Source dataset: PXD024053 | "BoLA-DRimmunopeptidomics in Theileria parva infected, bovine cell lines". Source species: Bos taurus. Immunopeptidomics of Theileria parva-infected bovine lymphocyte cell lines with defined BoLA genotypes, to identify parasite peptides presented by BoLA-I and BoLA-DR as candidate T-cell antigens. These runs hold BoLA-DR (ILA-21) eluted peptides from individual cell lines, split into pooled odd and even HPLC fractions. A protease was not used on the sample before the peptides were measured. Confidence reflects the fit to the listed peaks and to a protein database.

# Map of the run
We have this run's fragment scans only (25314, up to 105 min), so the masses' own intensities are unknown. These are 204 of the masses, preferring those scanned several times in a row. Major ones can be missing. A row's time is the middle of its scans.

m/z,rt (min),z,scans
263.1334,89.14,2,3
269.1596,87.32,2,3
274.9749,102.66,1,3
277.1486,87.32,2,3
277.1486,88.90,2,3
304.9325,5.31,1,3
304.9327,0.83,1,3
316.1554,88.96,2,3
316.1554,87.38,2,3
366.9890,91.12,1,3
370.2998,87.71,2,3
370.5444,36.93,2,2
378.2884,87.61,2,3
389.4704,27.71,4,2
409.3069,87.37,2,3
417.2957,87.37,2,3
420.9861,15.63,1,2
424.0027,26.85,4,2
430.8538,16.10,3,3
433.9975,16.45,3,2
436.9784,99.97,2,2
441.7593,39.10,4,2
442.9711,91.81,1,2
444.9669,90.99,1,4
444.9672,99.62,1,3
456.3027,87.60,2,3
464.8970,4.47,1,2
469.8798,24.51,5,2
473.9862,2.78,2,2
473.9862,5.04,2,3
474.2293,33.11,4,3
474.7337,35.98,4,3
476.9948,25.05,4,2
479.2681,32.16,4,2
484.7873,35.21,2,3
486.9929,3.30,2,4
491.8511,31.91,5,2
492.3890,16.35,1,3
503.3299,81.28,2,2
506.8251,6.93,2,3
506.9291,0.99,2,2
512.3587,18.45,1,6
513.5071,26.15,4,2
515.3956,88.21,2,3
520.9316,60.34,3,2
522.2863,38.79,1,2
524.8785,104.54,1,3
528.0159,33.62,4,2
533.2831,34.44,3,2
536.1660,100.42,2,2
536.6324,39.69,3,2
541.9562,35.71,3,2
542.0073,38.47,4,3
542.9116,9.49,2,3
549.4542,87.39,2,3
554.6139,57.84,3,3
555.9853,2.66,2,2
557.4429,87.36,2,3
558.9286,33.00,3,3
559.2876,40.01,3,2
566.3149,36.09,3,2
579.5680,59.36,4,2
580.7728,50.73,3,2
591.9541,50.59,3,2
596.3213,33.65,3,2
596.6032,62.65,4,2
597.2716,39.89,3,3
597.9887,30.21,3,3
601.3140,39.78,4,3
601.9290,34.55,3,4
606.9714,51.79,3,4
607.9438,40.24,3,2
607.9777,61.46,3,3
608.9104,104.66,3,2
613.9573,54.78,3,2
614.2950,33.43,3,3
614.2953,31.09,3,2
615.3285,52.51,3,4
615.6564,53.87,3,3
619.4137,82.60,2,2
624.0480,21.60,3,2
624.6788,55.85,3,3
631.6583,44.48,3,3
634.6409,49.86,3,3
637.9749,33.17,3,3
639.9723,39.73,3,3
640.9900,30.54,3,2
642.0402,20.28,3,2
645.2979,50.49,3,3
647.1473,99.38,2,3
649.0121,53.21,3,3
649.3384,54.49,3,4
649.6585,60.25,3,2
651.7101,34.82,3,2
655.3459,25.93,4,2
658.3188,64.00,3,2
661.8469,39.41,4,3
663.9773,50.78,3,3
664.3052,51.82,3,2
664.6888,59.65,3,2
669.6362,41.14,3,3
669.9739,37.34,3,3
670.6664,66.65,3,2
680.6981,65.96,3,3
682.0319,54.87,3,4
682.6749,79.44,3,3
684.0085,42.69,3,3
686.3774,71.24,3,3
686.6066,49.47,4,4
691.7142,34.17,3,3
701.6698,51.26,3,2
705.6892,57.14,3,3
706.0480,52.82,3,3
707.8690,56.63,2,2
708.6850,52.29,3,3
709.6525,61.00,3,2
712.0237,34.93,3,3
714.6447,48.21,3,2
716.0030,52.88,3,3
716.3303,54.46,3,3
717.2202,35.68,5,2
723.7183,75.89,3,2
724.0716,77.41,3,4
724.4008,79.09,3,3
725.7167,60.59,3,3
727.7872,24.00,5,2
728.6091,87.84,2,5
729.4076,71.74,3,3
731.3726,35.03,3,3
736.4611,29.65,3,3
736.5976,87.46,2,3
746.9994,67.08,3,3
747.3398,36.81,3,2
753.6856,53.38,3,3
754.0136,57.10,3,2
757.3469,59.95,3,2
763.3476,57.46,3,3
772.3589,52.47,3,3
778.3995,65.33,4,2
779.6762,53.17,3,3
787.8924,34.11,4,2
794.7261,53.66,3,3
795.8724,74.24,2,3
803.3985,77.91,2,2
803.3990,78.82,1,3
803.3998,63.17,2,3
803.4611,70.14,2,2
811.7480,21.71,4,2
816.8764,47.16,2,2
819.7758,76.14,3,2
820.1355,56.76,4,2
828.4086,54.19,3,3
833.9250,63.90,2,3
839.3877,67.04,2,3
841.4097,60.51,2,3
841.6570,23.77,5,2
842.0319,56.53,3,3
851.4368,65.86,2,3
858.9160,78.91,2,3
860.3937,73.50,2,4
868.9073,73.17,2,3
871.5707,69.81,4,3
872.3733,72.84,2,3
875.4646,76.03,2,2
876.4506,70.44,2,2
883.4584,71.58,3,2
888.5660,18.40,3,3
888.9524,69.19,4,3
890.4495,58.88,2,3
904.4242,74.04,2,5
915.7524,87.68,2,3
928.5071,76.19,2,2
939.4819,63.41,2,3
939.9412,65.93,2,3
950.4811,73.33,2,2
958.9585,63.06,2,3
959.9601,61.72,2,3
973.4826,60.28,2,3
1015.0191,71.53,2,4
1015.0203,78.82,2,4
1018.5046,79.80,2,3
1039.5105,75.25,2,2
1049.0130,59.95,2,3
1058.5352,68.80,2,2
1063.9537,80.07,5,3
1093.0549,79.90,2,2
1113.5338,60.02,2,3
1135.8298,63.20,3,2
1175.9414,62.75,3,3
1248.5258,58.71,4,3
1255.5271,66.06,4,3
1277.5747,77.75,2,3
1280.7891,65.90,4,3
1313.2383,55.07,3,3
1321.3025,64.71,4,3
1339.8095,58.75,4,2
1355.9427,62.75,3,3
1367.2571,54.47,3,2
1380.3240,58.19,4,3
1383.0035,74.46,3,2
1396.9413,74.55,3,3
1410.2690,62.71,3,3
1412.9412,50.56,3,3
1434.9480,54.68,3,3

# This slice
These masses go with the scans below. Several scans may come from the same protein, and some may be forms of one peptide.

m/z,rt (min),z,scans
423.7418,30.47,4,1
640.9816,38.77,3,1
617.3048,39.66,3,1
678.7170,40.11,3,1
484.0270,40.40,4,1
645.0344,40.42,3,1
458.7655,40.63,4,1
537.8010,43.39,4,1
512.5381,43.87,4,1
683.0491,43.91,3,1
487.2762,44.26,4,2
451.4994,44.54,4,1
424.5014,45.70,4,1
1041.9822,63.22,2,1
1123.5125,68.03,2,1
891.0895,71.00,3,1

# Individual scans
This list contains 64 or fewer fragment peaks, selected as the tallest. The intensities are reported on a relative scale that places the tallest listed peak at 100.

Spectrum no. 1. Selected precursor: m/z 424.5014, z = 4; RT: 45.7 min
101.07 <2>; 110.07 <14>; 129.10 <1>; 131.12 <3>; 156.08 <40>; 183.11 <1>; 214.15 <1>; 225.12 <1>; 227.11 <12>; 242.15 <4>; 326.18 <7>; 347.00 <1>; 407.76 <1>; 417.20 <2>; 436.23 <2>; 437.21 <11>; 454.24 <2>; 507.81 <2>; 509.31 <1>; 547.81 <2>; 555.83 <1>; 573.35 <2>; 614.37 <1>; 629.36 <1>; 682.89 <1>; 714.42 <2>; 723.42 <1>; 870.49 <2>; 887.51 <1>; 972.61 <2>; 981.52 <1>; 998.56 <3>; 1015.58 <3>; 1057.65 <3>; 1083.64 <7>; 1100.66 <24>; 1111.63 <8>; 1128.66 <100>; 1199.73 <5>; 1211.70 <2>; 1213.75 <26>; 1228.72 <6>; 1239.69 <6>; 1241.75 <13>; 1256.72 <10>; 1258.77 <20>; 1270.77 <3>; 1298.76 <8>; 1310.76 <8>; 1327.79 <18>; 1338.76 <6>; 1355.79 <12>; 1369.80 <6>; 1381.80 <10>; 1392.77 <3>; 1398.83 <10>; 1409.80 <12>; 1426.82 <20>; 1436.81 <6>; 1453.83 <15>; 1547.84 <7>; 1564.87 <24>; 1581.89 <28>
Fragment ions: b_9 (1128.66) | y_1 (156.08) | y_13 (1581.89) | a_10 (1213.75) | y_13-NH3 (1564.87) | a_9 (1100.66) | y_12 (1453.83) | immonium H (110.07) | b_10 (1241.75) | y_2 (227.11) | y_4-NH3 (437.21) | b_9-NH3 (1111.63) | y_3 (326.18) | b_11 (1369.80) | y_12-NH3 (1436.81) | b_2 (242.15) | immonium Q (101.07) | y_4 (454.24) | y_4-H2O (436.23) | b_8++ (507.81) | b_9-H2O++ (555.83) | b_6++ (407.76) | b_2-NH3 (225.12) | a_2 (214.15)
Assignment: LQIFRRLSNLQVAH [almost certain]

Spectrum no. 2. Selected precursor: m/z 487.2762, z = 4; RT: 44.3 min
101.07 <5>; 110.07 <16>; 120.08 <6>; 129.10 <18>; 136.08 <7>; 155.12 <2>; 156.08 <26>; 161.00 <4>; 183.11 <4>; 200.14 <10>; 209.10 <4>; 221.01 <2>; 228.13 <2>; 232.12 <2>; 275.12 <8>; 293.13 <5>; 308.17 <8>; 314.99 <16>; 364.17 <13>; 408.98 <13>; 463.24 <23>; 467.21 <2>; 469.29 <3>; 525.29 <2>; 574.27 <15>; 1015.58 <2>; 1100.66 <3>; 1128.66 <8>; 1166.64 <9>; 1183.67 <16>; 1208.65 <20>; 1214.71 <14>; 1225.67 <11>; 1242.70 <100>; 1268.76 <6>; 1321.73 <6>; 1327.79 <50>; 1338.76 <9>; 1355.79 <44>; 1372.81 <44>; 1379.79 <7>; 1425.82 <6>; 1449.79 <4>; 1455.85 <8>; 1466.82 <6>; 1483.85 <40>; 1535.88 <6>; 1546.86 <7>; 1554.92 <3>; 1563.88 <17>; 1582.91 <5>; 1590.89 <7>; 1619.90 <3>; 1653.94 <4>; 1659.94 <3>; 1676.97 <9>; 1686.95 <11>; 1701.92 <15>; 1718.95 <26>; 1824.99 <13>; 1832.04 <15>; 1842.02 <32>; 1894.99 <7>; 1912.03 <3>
Fragment ions: b_10 (1242.70) | a_11 (1327.79) | b_11 (1355.79) | b_12 (1483.85) | y_14 (1718.95) | y_1 (156.08) | y_4 (463.24) | immonium H (110.07) | y_15 (1832.04) | y_14-NH3 (1701.92) | y_5-NH3 (574.27) | a_10 (1214.71) | y_3 (364.17) | b_10-NH3 (1225.67) | a_2 (200.14) | b_11-NH3 (1338.76) | internal VAH (308.17) | b_9 (1128.66) | a_12 (1455.85) | y_2-H2O (275.12) | y_13 (1590.89) | immonium F (120.08) | b_12-NH3 (1466.82) | immonium Q (101.07) | b_13 (1582.91) | y_2 (293.13) | b_14 (1653.94) | internal AH (209.10) | a_9 (1100.66) | a_13 (1554.92) | b_2 (228.13) | y_4++ (232.12)
Assignment: NLQIFRRLSNLQVAHH [almost certain]

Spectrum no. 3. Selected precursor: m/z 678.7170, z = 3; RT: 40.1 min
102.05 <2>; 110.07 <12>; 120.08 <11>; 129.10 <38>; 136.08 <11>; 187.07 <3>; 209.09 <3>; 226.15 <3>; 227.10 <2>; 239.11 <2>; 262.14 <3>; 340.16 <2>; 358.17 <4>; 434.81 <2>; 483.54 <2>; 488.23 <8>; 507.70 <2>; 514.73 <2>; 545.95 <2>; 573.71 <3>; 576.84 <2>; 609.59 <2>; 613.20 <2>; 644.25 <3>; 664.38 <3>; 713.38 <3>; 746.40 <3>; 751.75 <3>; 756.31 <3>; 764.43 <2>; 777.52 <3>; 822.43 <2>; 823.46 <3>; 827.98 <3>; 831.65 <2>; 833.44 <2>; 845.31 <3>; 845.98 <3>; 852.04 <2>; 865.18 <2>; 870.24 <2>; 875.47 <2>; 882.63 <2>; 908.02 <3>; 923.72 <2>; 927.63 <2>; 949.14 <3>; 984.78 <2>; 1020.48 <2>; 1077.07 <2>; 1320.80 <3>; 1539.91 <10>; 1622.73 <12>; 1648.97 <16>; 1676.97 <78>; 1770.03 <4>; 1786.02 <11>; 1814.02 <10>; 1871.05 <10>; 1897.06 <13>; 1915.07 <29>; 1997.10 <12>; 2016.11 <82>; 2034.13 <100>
Fragment ions: none
Assignment: not identified

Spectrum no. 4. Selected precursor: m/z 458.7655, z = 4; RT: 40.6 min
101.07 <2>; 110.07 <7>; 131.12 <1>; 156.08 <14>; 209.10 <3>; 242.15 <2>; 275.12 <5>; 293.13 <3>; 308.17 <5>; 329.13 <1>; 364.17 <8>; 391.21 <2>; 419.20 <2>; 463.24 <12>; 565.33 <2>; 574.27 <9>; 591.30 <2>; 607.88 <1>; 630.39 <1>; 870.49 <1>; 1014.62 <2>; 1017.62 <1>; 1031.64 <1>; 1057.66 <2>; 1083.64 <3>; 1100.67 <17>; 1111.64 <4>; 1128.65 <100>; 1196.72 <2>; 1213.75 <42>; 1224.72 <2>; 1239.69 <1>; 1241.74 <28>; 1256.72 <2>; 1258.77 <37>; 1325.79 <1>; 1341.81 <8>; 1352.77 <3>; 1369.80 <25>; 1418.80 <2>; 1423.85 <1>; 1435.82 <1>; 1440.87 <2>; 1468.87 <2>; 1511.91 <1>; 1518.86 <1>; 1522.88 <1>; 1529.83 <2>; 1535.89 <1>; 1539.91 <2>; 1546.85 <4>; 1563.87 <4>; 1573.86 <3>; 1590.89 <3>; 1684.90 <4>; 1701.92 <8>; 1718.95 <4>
Relative to scan 2, the neutral mass is about 114.04 Da lighter. Shared peaks include scan 2's y_1, y_2, y_3, y_4, y_13 and y_14. Shifted by that mass: scan 2's b_9 to 1014.62 (b_8 here), b_11 to 1241.74 (b_10 here), b_12 to 1369.80 (b_11 here), b_13 to 1468.87 (b_12 here), b_14 to 1539.91 (b_13 here).
Fragment ions: a_10 (1213.75) | b_10 (1241.74) | b_11 (1369.80) | y_1 (156.08) | y_4 (463.24) | y_5-NH3 (574.27) | a_11 (1341.81) | y_14-NH3 (1701.92) | y_3 (364.17) | immonium H (110.07) | internal VAH (308.17) | y_2-H2O (275.12) | b_9-NH3 (1111.64) | y_14 (1718.95) | y_2 (293.13) | internal AH (209.10) | y_13-NH3 (1573.86) | y_13 (1590.89) | b_11-NH3 (1352.77) | immonium Q (101.07) | a_12 (1440.87) | b_10-NH3 (1224.72) | b_13 (1539.91) | b_2 (242.15) | b_8 (1014.62) | y_5 (591.30) | b_12 (1468.87) | b_13-NH3 (1522.88) | a_13 (1511.91)
Assignment: LQIFRRLSNLQVAHH [almost certain]

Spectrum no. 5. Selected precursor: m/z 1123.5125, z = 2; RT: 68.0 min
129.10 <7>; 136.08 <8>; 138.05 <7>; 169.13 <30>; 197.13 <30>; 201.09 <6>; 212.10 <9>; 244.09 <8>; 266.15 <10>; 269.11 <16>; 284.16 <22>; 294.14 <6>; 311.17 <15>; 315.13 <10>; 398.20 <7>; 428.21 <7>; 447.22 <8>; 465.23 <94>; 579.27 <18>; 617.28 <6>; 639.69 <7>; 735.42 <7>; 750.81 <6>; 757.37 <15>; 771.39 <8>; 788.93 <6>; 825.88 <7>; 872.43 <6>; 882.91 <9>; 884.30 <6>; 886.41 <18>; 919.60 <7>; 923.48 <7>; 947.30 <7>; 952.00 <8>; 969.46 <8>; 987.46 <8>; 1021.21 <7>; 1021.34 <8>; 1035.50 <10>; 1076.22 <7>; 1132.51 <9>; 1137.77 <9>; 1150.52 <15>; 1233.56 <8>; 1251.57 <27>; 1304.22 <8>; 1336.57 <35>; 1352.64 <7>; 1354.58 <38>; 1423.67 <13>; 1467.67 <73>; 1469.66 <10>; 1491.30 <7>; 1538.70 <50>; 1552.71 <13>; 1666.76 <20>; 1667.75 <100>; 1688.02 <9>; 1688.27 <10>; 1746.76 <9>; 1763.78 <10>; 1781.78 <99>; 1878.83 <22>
Fragment ions: b_15 (1667.75) | b_16 (1781.78) | y_4 (465.23) | b_13 (1467.67) | b_14 (1538.70) | b_12 (1354.58) | b_12-H2O (1336.57) | internal PV (197.13) | internal PV-CO (169.13) | b_11 (1251.57) | b_17 (1878.83) | internal PVS (284.16) | y_5 (579.27) | b_8 (886.41) | y_2 (269.11) | b_10 (1150.52) | internal NPV (311.17) | b_7 (757.37) | internal AEN (315.13) | internal PVS-H2O (266.15) | b_16-H2O (1763.78) | internal NP (212.10) | b_10-H2O (1132.51) | y_4-H2O (447.22) | immonium Y (136.08) | b_9 (987.46) | b_9-H2O (969.46) | b_11-H2O (1233.56) | internal EN (244.09) | internal NPVS (398.20) | b_4 (428.21) | b_11-H2O++ (617.28) | internal AE (201.09)
Assignment: DPKSLSEETYTCIAENPVSY [almost certain]

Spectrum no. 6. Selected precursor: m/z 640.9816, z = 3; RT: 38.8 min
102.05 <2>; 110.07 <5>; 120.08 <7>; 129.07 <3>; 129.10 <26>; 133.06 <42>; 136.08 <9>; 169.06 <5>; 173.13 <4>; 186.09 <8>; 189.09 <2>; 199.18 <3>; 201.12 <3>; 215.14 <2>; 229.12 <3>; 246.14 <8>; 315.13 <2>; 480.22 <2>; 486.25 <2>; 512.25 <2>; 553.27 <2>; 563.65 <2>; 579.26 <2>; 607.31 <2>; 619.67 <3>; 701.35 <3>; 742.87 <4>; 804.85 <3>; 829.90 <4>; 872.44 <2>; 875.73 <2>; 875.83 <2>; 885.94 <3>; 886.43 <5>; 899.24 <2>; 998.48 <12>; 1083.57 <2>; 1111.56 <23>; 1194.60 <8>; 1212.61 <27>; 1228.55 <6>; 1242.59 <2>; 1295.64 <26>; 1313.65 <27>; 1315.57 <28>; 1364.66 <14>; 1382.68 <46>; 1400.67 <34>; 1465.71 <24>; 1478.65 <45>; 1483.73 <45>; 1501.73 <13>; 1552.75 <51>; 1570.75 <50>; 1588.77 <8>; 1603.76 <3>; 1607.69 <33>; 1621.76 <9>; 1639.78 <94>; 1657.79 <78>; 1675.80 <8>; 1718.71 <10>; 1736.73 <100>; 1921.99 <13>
Fragment ions: b_16-H2O (1657.79) | b_15-H2O (1570.75) | b_13-H2O (1382.68) | b_14-H2O (1483.73) | y_1 (133.06) | b_13 (1400.67) | b_12 (1313.65) | b_11 (1212.61) | b_12-H2O (1295.64) | b_10 (1111.56) | b_14 (1501.73) | b_9 (998.48) | immonium Y (136.08) | b_16 (1675.80) | b_11-H2O (1194.60) | b_15 (1588.77) | y_2 (246.14) | b_2-H2O (169.06) | b_17-NH3++ (886.43) | immonium H (110.07) | b_16-NH3++ (829.90) | internal SL-CO (173.13) | internal SL (201.12) | y_2-NH3 (229.12) | b_17-H2O++ (885.94) | b_5 (480.22) | a_10 (1083.57) | internal IT (215.14) | internal TS (189.09)
Assignment: ADVGHYRAQITTSTSSLN [highly likely]

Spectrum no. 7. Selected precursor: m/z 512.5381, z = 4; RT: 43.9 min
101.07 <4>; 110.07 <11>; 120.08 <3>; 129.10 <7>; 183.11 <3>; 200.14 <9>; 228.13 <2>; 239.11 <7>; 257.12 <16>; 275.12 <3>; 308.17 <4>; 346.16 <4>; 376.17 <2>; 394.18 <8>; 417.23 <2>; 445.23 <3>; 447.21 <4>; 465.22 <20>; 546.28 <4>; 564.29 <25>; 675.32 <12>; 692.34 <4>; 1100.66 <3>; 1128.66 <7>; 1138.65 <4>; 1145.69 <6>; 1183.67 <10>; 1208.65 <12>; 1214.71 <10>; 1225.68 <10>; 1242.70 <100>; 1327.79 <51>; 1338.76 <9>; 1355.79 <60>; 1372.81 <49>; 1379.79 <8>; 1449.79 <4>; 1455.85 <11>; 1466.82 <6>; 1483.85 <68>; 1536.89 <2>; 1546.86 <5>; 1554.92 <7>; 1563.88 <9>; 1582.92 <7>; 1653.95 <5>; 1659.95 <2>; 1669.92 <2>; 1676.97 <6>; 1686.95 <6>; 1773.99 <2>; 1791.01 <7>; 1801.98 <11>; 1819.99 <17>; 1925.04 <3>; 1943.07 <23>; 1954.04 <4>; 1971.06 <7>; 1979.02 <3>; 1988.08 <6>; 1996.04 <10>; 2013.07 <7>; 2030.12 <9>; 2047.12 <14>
Compared with scan 2, the neutral mass is about 101.05 Da heavier. The peaks in common include scan 2's b_2, b_9, b_10, b_11, b_12, b_13 and b_14. Shifted by that mass: that scan's y_1 to 257.12 (y_2 here), y_2 to 394.18 (y_3 here), y_3 to 465.22 (y_4 here), y_4 to 564.29 (y_5 here), y_14 to 1819.99 (y_15 here).
Fragment ions: b_10 (1242.70) | b_12 (1483.85) | b_11 (1355.79) | a_11 (1327.79) | y_5 (564.29) | y_4 (465.22) | y_15 (1819.99) | y_2 (257.12) | precursor (2047.12) | y_6-NH3 (675.32) | a_12 (1455.85) | immonium H (110.07) | y_15-H2O (1801.98) | b_10-NH3 (1225.68) | a_10 (1214.71) | a_2 (200.14) | b_11-NH3 (1338.76) | y_3 (394.18) | b_15 (1791.01) | a_13 (1554.92) | b_9 (1128.66) | b_13 (1582.92) | y_2-H2O (239.11) | b_12-NH3 (1466.82) | b_14 (1653.95) | immonium Q (101.07) | y_5-H2O (546.28) | internal VAH (308.17) | y_4-H2O (447.21) | y_6 (692.34) | internal AHH (346.16) | internal HH (275.12) | internal VAHH (445.23) | immonium F (120.08) | a_9 (1100.66) | b_2 (228.13) | y_3-H2O (376.17) | b_15-NH3 (1773.99)
Assignment: NLQIFRRLSNLQVAHHT [almost certain]

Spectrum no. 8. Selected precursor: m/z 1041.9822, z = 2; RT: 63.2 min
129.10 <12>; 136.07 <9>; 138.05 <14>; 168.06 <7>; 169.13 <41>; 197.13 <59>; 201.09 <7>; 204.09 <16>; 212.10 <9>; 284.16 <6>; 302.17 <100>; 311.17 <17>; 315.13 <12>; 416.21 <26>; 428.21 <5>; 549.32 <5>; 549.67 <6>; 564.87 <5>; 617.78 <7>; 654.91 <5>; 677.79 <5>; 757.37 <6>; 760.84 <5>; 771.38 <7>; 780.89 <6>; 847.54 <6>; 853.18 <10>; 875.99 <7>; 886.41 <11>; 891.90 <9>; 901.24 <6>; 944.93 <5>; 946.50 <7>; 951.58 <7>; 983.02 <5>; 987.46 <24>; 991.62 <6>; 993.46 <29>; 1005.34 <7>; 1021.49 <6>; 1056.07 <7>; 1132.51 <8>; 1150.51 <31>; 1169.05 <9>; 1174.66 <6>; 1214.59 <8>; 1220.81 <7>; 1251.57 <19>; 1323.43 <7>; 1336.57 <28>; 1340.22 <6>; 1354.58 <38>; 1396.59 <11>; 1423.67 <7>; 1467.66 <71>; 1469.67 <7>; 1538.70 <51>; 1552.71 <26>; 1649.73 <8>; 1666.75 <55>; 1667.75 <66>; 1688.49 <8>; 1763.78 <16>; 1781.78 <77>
Relative to scan 5, this peptide measures about 163.06 Da lighter. Shared peaks include that scan's b_9, b_10, b_11, b_12, b_13, b_14, b_15 and b_16. Moved by the same mass: that scan's y_4 to 302.17 (y_3 here), y_5 to 416.21 (y_4 here).
Fragment ions: y_3 (302.17) | b_16 (1781.78) | b_13 (1467.66) | b_15 (1667.75) | internal PV (197.13) | b_14 (1538.70) | internal PV-CO (169.13) | b_12 (1354.58) | b_10 (1150.51) | b_12-H2O (1336.57) | y_4 (416.21) | b_9 (987.46) | b_11 (1251.57) | internal NPV (311.17) | b_16-H2O (1763.78) | internal AEN (315.13) | b_8 (886.41) | immonium Y (136.07) | internal NP (212.10) | b_10-H2O (1132.51) | b_15-H2O (1649.73) | internal AE (201.09) | b_7 (757.37) | y_3-H2O (284.16) | b_12++ (677.79) | b_4 (428.21)
Assignment: DPKSLSEETYTCIAENPVS [almost certain]

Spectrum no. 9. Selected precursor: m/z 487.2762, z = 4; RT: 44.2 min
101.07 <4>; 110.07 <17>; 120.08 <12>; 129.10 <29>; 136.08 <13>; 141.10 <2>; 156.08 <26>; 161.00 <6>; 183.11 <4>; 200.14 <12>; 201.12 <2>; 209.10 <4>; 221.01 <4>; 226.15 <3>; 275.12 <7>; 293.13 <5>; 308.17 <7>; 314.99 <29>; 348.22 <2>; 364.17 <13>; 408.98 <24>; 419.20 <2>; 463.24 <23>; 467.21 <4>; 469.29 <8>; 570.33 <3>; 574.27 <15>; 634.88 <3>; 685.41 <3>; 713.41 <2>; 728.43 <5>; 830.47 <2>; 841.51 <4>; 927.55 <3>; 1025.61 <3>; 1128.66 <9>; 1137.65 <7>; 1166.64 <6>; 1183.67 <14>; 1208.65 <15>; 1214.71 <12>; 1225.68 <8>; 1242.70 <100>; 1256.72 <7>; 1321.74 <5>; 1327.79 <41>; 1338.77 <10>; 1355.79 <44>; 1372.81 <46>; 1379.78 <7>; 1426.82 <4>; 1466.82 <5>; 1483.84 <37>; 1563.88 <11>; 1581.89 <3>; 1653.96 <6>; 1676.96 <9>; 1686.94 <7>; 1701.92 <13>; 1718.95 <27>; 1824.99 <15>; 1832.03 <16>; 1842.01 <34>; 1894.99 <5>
The same precursor as scan 2 and at about the same time. Recurring here: that scan's b_12, b_14, y_1, y_2, y_3, y_4, y_14 and y_15.
Fragment ions: b_10 (1242.70) | b_11 (1355.79) | a_11 (1327.79) | b_12 (1483.84) | y_14 (1718.95) | y_1 (156.08) | y_4 (463.24) | immonium H (110.07) | y_15 (1832.03) | y_5-NH3 (574.27) | y_3 (364.17) | y_14-NH3 (1701.92) | a_10 (1214.71) | immonium F (120.08) | a_2 (200.14) | b_11-NH3 (1338.77) | b_9 (1128.66) | b_10-NH3 (1225.68) | internal VAH (308.17) | y_2-H2O (275.12) | b_14 (1653.96) | y_2 (293.13) | b_12-NH3 (1466.82) | immonium Q (101.07) | internal LS-H2O (183.11) | internal AH (209.10) | internal LS (201.12)
Assignment: NLQIFRRLSNLQVAHH [almost certain]

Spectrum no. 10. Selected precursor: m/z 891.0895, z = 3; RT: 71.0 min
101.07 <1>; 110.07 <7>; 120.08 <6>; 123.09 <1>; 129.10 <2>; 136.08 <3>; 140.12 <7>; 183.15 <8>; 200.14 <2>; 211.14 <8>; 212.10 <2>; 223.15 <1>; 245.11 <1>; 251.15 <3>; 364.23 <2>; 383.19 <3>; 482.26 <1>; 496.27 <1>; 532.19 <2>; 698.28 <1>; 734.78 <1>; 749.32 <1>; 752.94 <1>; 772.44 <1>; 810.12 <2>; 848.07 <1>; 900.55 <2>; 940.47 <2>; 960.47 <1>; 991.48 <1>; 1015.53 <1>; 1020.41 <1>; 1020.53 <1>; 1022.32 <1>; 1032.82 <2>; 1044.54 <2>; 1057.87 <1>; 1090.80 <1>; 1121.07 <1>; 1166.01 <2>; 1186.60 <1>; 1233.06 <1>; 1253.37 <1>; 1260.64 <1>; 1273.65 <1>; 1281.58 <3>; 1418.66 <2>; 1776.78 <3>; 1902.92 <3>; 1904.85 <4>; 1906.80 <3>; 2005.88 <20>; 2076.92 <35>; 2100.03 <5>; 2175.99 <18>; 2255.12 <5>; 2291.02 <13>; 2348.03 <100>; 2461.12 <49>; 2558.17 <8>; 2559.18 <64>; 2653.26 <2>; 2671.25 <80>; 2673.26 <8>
Fragment ions: y_21 (2348.03) | precursor (2671.25) | y_22 (2461.12) | y_18 (2076.92) | y_17 (2005.88) | y_19 (2175.99) | y_20 (2291.02) | a_2 (183.15) | y_23 (2558.17) | b_2 (211.14) | immonium F (120.08) | y_16 (1904.85) | y_15 (1776.78) | immonium Y (136.08) | internal PIGD (383.19) | y_21-NH3++ (1166.01) | b_5 (496.27) | immonium Q (101.07) | y_2 (245.11) | internal PIGDV (482.26)
Assignment: LPIGDVATQYFADRDMFCAGRVPE [highly likely]

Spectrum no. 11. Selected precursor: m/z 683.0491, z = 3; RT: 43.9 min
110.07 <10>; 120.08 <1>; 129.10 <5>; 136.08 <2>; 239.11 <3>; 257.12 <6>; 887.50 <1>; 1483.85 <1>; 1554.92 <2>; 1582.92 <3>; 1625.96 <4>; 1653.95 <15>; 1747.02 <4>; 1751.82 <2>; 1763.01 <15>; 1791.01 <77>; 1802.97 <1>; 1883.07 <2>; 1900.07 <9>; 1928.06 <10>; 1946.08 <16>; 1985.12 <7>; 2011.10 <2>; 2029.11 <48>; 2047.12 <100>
Same neutral mass as scan 7, at another charge and at about the same time. Recurring here: scan 7's b_12, b_13, b_14, b_15 and y_2.
Fragment ions: precursor (2047.12) | b_15 (1791.01) | b_14 (1653.95) | a_15 (1763.01) | immonium H (110.07) | b_16 (1928.06) | a_16 (1900.07) | y_2 (257.12) | a_14 (1625.96) | y_2-H2O (239.11) | b_13 (1582.92) | a_13 (1554.92) | b_15-NH3++ (887.50) | immonium F (120.08) | b_12 (1483.85) | y_15-NH3 (1802.97)
Assignment: NLQIFRRLSNLQVAHHT [highly likely]

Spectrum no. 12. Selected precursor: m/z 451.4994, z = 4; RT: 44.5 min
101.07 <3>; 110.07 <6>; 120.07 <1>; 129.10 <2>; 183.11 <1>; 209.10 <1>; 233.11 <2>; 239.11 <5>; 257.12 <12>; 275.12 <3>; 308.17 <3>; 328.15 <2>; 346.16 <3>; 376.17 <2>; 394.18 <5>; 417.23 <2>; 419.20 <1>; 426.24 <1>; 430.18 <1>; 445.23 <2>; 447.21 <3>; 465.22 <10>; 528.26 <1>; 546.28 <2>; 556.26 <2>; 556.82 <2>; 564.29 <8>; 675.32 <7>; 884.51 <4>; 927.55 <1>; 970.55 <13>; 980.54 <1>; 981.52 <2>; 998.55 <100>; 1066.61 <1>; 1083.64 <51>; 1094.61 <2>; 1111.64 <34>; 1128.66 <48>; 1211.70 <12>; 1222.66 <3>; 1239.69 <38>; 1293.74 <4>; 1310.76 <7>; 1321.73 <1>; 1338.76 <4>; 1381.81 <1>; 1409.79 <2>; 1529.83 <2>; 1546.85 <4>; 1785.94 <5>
Relative to scan 7, the neutral mass is about 244.15 Da lighter. Shared peaks include scan 7's y_2, y_3, y_4 and y_5. Moved by the same mass: that scan's b_9 to 884.51 (b_7 here), b_10 to 998.55 (b_8 here), b_11 to 1111.64 (b_9 here), b_12 to 1239.69 (b_10 here), b_13 to 1338.76 (b_11 here).
Fragment ions: b_8 (998.55) | a_9 (1083.64) | b_10 (1239.69) | b_9 (1111.64) | a_8 (970.55) | y_2 (257.12) | a_10 (1211.70) | y_4 (465.22) | y_5 (564.29) | y_6-NH3 (675.32) | a_11 (1310.76) | immonium H (110.07) | y_3 (394.18) | y_2-H2O (239.11) | b_11 (1338.76) | b_7 (884.51) | b_13 (1546.85) | internal HH (275.12) | b_10-NH3 (1222.66) | internal VAH (308.17) | immonium Q (101.07) | y_4-H2O (447.21) | internal AHH (346.16) | b_12 (1409.79) | b_8-NH3 (981.52) | b_9-NH3 (1094.61) | internal VAHH (445.23) | b_13-NH3 (1529.83) | y_4++ (233.11) | y_5-H2O (546.28) | y_3-H2O (376.17) | b_11-NH3 (1321.73) | b_8-H2O (980.54) | internal AH (209.10) | y_1 (120.07) | a_12 (1381.81)
Assignment: (pyro)-QIFRRLSNLQVAHHT [almost certain]

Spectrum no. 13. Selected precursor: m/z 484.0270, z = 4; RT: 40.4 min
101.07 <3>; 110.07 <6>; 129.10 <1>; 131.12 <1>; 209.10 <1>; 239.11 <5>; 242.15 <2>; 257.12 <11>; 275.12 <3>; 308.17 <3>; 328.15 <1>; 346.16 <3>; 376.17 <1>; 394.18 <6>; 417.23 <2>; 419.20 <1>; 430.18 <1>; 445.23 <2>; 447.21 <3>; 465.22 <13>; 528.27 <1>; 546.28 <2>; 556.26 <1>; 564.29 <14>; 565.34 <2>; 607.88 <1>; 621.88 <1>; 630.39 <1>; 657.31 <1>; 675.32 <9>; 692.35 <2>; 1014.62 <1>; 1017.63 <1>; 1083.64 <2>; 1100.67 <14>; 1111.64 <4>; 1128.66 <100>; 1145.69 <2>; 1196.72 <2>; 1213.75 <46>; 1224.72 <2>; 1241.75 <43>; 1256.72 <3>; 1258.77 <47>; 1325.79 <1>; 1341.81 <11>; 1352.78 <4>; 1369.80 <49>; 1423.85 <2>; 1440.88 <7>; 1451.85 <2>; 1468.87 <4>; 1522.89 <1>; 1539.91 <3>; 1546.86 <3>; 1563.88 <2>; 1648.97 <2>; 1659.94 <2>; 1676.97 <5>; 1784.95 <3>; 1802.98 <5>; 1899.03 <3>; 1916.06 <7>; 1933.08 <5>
Compared with scan 4, the neutral mass is about 101.05 Da heavier. Shared peaks include scan 4's b_2, b_8, b_10, b_11, b_12 and b_13. Moved by the same mass: that scan's y_1 to 257.12 (y_2 here), y_2 to 394.18 (y_3 here), y_3 to 465.22 (y_4 here), y_4 to 564.29 (y_5 here), y_5 to 692.35 (y_6 here).
Fragment ions: b_9 (1128.66) | b_11 (1369.80) | a_10 (1213.75) | b_10 (1241.75) | y_5 (564.29) | a_9 (1100.67) | y_4 (465.22) | y_2 (257.12) | a_11 (1341.81) | y_6-NH3 (675.32) | a_12 (1440.88) | immonium H (110.07) | y_3 (394.18) | y_15-NH3 (1802.98) | precursor (1933.08) | b_14 (1676.97) | y_2-H2O (239.11) | b_11-NH3 (1352.78) | b_12 (1468.87) | b_9-NH3 (1111.64) | internal VAH (308.17) | immonium Q (101.07) | b_13 (1539.91) | internal AHH (346.16) | y_4-H2O (447.21) | internal HH (275.12) | b_10-NH3 (1224.72) | y_5-H2O (546.28) | internal VAHH (445.23) | b_2 (242.15) | b_14-NH3 (1659.94) | b_12-NH3 (1451.85) | a_14 (1648.97) | y_6 (692.35) | y_3-H2O (376.17) | b_13-NH3 (1522.89) | b_8 (1014.62) | internal AH (209.10)
Assignment: LQIFRRLSNLQVAHHT [almost certain]

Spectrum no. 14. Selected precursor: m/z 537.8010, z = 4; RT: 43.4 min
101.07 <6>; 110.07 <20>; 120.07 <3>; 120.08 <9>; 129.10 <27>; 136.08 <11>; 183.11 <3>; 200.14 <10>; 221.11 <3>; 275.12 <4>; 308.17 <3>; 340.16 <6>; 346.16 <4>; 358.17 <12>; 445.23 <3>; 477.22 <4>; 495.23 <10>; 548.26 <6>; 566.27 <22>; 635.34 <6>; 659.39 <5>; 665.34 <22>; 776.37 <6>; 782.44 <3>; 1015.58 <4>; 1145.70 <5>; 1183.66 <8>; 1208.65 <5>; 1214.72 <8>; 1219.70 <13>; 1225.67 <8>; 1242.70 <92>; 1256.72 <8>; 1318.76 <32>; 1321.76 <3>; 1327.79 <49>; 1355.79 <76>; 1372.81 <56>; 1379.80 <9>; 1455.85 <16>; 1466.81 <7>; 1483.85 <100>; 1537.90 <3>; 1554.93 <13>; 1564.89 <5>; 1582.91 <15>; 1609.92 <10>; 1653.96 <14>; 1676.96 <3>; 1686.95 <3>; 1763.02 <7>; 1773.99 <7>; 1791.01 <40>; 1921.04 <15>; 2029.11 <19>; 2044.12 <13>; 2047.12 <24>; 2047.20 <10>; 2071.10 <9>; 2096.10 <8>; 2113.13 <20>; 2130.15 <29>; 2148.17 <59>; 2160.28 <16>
Relative to scan 11, this peptide measures about 101.05 Da heavier. Shared peaks include that scan's b_12, b_13, b_14 and b_15. Moved by the same mass: scan 11's b_16 to 2029.11 (b_17 here), y_2 to 358.17 (y_3 here).
Fragment ions: b_12 (1483.85) | b_10 (1242.70) | b_11 (1355.79) | precursor (2148.17) | a_11 (1327.79) | b_15 (1791.01) | y_6 (665.34) | y_5 (566.27) | immonium H (110.07) | b_17 (2029.11) | a_12 (1455.85) | b_13 (1582.91) | y_16 (1921.04) | b_14 (1653.96) | a_13 (1554.93) | y_3 (358.17) | y_4 (495.23) | a_2 (200.14) | immonium F (120.08) | a_10 (1214.72) | b_10-NH3 (1225.67) | a_15 (1763.02) | b_12-NH3 (1466.81) | b_15-NH3 (1773.99) | y_3-H2O (340.16) | y_5-H2O (548.26) | y_7-NH3 (776.37) | immonium Q (101.07) | y_4-H2O (477.22) | internal HH (275.12) | internal AHH (346.16) | internal VAH (308.17) | y_2 (221.11) | y_8-NH3++ (445.23) | y_1 (120.07)
Assignment: NLQIFRRLSNLQVAHHTT [almost certain]

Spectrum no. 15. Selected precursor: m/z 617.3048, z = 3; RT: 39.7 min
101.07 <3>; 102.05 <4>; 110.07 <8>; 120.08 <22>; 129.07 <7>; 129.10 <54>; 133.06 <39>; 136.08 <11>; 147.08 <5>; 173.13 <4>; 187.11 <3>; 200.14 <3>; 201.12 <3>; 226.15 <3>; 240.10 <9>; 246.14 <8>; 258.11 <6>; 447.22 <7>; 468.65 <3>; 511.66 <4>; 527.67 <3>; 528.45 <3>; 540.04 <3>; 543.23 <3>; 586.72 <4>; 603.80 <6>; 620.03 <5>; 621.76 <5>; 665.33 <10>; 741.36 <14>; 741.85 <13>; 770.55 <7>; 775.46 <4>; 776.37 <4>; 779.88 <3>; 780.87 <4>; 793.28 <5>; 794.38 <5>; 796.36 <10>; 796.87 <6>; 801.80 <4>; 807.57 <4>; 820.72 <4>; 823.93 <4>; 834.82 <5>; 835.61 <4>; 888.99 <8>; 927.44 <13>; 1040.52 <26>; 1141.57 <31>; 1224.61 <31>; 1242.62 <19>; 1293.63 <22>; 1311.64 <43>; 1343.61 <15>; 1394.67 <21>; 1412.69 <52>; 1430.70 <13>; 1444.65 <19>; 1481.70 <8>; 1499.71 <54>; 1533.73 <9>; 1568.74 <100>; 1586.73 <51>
Compared with scan 6, this peptide measures about 71.03 Da lighter. Recurring here: that scan's y_1 and y_2. Shifted by that mass: scan 6's b_9 to 927.44 (b_8 here), b_10 to 1040.52 (b_9 here), b_11 to 1141.57 (b_10 here), b_12 to 1242.62 (b_11 here), b_14 to 1430.70 (b_13 here).
Fragment ions: b_14-H2O (1499.71) | b_13-H2O (1412.69) | b_12-H2O (1311.64) | y_1 (133.06) | b_11-H2O (1224.61) | b_10 (1141.57) | b_9 (1040.52) | b_11 (1242.62) | b_13 (1430.70) | b_8 (927.44) | immonium Y (136.08) | b_12++ (665.33) | immonium H (110.07) | y_2 (246.14) | b_15-NH3++ (794.38) | internal SL-CO (173.13) | a_2 (187.11) | internal SL (201.12) | immonium Q (101.07)
Assignment: DVGHYRAQITTSTSSLN [almost certain]

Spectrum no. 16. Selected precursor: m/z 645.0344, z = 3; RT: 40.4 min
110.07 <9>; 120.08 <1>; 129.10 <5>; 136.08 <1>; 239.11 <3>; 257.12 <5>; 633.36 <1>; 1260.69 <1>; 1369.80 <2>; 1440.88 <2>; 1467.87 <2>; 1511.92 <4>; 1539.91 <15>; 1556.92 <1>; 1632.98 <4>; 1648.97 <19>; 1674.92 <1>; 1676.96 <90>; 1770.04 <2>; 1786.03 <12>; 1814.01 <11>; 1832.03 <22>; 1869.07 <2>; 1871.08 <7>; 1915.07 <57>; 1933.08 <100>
Same neutral mass as scan 13, in a different charge state and at about the same time. The peaks in common include scan 13's b_11, b_13, b_14 and y_2.
Fragment ions: precursor (1933.08) | b_14 (1676.96) | a_14 (1648.97) | b_13 (1539.91) | immonium H (110.07) | y_2 (257.12) | a_13 (1511.92) | y_2-H2O (239.11) | b_11 (1369.80) | immonium F (120.08) | y_14-NH3 (1674.92)
Assignment: LQIFRRLSNLQVAHHT [highly likely]

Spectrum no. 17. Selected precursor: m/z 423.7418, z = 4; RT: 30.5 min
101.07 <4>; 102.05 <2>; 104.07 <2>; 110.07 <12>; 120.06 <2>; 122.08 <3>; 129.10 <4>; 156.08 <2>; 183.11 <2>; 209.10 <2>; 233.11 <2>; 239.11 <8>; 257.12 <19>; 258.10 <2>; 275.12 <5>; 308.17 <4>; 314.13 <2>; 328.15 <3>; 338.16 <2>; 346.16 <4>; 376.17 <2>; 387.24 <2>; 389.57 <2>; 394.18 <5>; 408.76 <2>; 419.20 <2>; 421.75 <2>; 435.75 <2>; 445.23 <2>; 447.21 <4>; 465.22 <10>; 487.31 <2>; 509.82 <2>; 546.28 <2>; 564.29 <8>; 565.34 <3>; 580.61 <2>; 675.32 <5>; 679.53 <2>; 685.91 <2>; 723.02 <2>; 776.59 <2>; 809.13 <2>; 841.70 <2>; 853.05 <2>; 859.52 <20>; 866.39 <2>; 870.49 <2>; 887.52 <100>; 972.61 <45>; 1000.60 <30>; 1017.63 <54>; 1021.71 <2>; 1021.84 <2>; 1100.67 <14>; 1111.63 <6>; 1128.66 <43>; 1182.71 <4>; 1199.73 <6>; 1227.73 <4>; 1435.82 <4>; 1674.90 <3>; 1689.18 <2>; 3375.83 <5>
Relative to scan 13, the neutral mass is about 241.14 Da lighter. The peaks in common include scan 13's y_2, y_3, y_4 and y_5. Shifted by that mass: scan 13's b_9 to 887.52 (b_7 here), b_10 to 1000.60 (b_8 here), b_11 to 1128.66 (b_9 here), b_12 to 1227.73 (b_10 here), b_14 to 1435.82 (b_12 here).
Fragment ions: b_7 (887.52) | a_8 (972.61) | b_9 (1128.66) | b_8 (1000.60) | a_7 (859.52) | y_2 (257.12) | a_9 (1100.67) | immonium H (110.07) | y_4 (465.22) | y_2-H2O (239.11) | y_5 (564.29) | b_9-NH3 (1111.63) | a_10 (1199.73) | y_3 (394.18) | internal HH (275.12) | y_6-NH3 (675.32) | internal AHH (346.16) | internal VAH (308.17) | immonium Q (101.07) | b_10 (1227.73) | b_12 (1435.82) | y_4-H2O (447.21) | internal VAHH (445.23) | y_3-H2O (376.17) | y_1 (120.06) | b_6++ (387.24) | y_6-NH3++ (338.16) | internal AH (209.10) | b_7-NH3 (870.49) | y_4++ (233.11) | y_1-H2O (102.05) | y_5-H2O (546.28) | b_7-NH3++ (435.75)
Assignment: IFRRLSNLQVAHHT [almost certain]

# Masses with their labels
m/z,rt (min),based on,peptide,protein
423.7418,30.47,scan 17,IFRRLSNLQVAHHT,SLAMF6
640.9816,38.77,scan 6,ADVGHYRAQITTSTSSLN,SLAMF6
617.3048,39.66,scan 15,DVGHYRAQITTSTSSLN,SLAMF6
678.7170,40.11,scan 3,not assigned,-
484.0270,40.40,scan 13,LQIFRRLSNLQVAHHT,SLAMF6
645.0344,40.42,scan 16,LQIFRRLSNLQVAHHT,SLAMF6
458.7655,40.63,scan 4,LQIFRRLSNLQVAHH,SLAMF6
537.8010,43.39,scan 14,NLQIFRRLSNLQVAHHTT,SLAMF6
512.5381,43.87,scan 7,NLQIFRRLSNLQVAHHT,SLAMF6
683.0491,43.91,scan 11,NLQIFRRLSNLQVAHHT,SLAMF6
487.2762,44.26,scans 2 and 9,NLQIFRRLSNLQVAHH,SLAMF6
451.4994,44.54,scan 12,(pyro)-QIFRRLSNLQVAHHT,SLAMF6
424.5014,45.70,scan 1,LQIFRRLSNLQVAH,SLAMF6
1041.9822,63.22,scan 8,DPKSLSEETYTCIAENPVS,SLAMF6
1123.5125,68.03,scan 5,DPKSLSEETYTCIAENPVSY,SLAMF6
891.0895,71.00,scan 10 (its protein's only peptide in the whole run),LPIGDVATQYFADRDMFCAGRVPE,CCT7 (rests on one peptide)

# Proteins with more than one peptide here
- Scans 1, 2, 4, 5, 6, 7, 8, 9, 11, 12, 13, 14, 15, 16 and 17: 12 peptides of SLAM family member 6 (SLAMF6, F1MLN1). These scans cover residues 119-136, 140-157 and 201-220 of its 334 residues.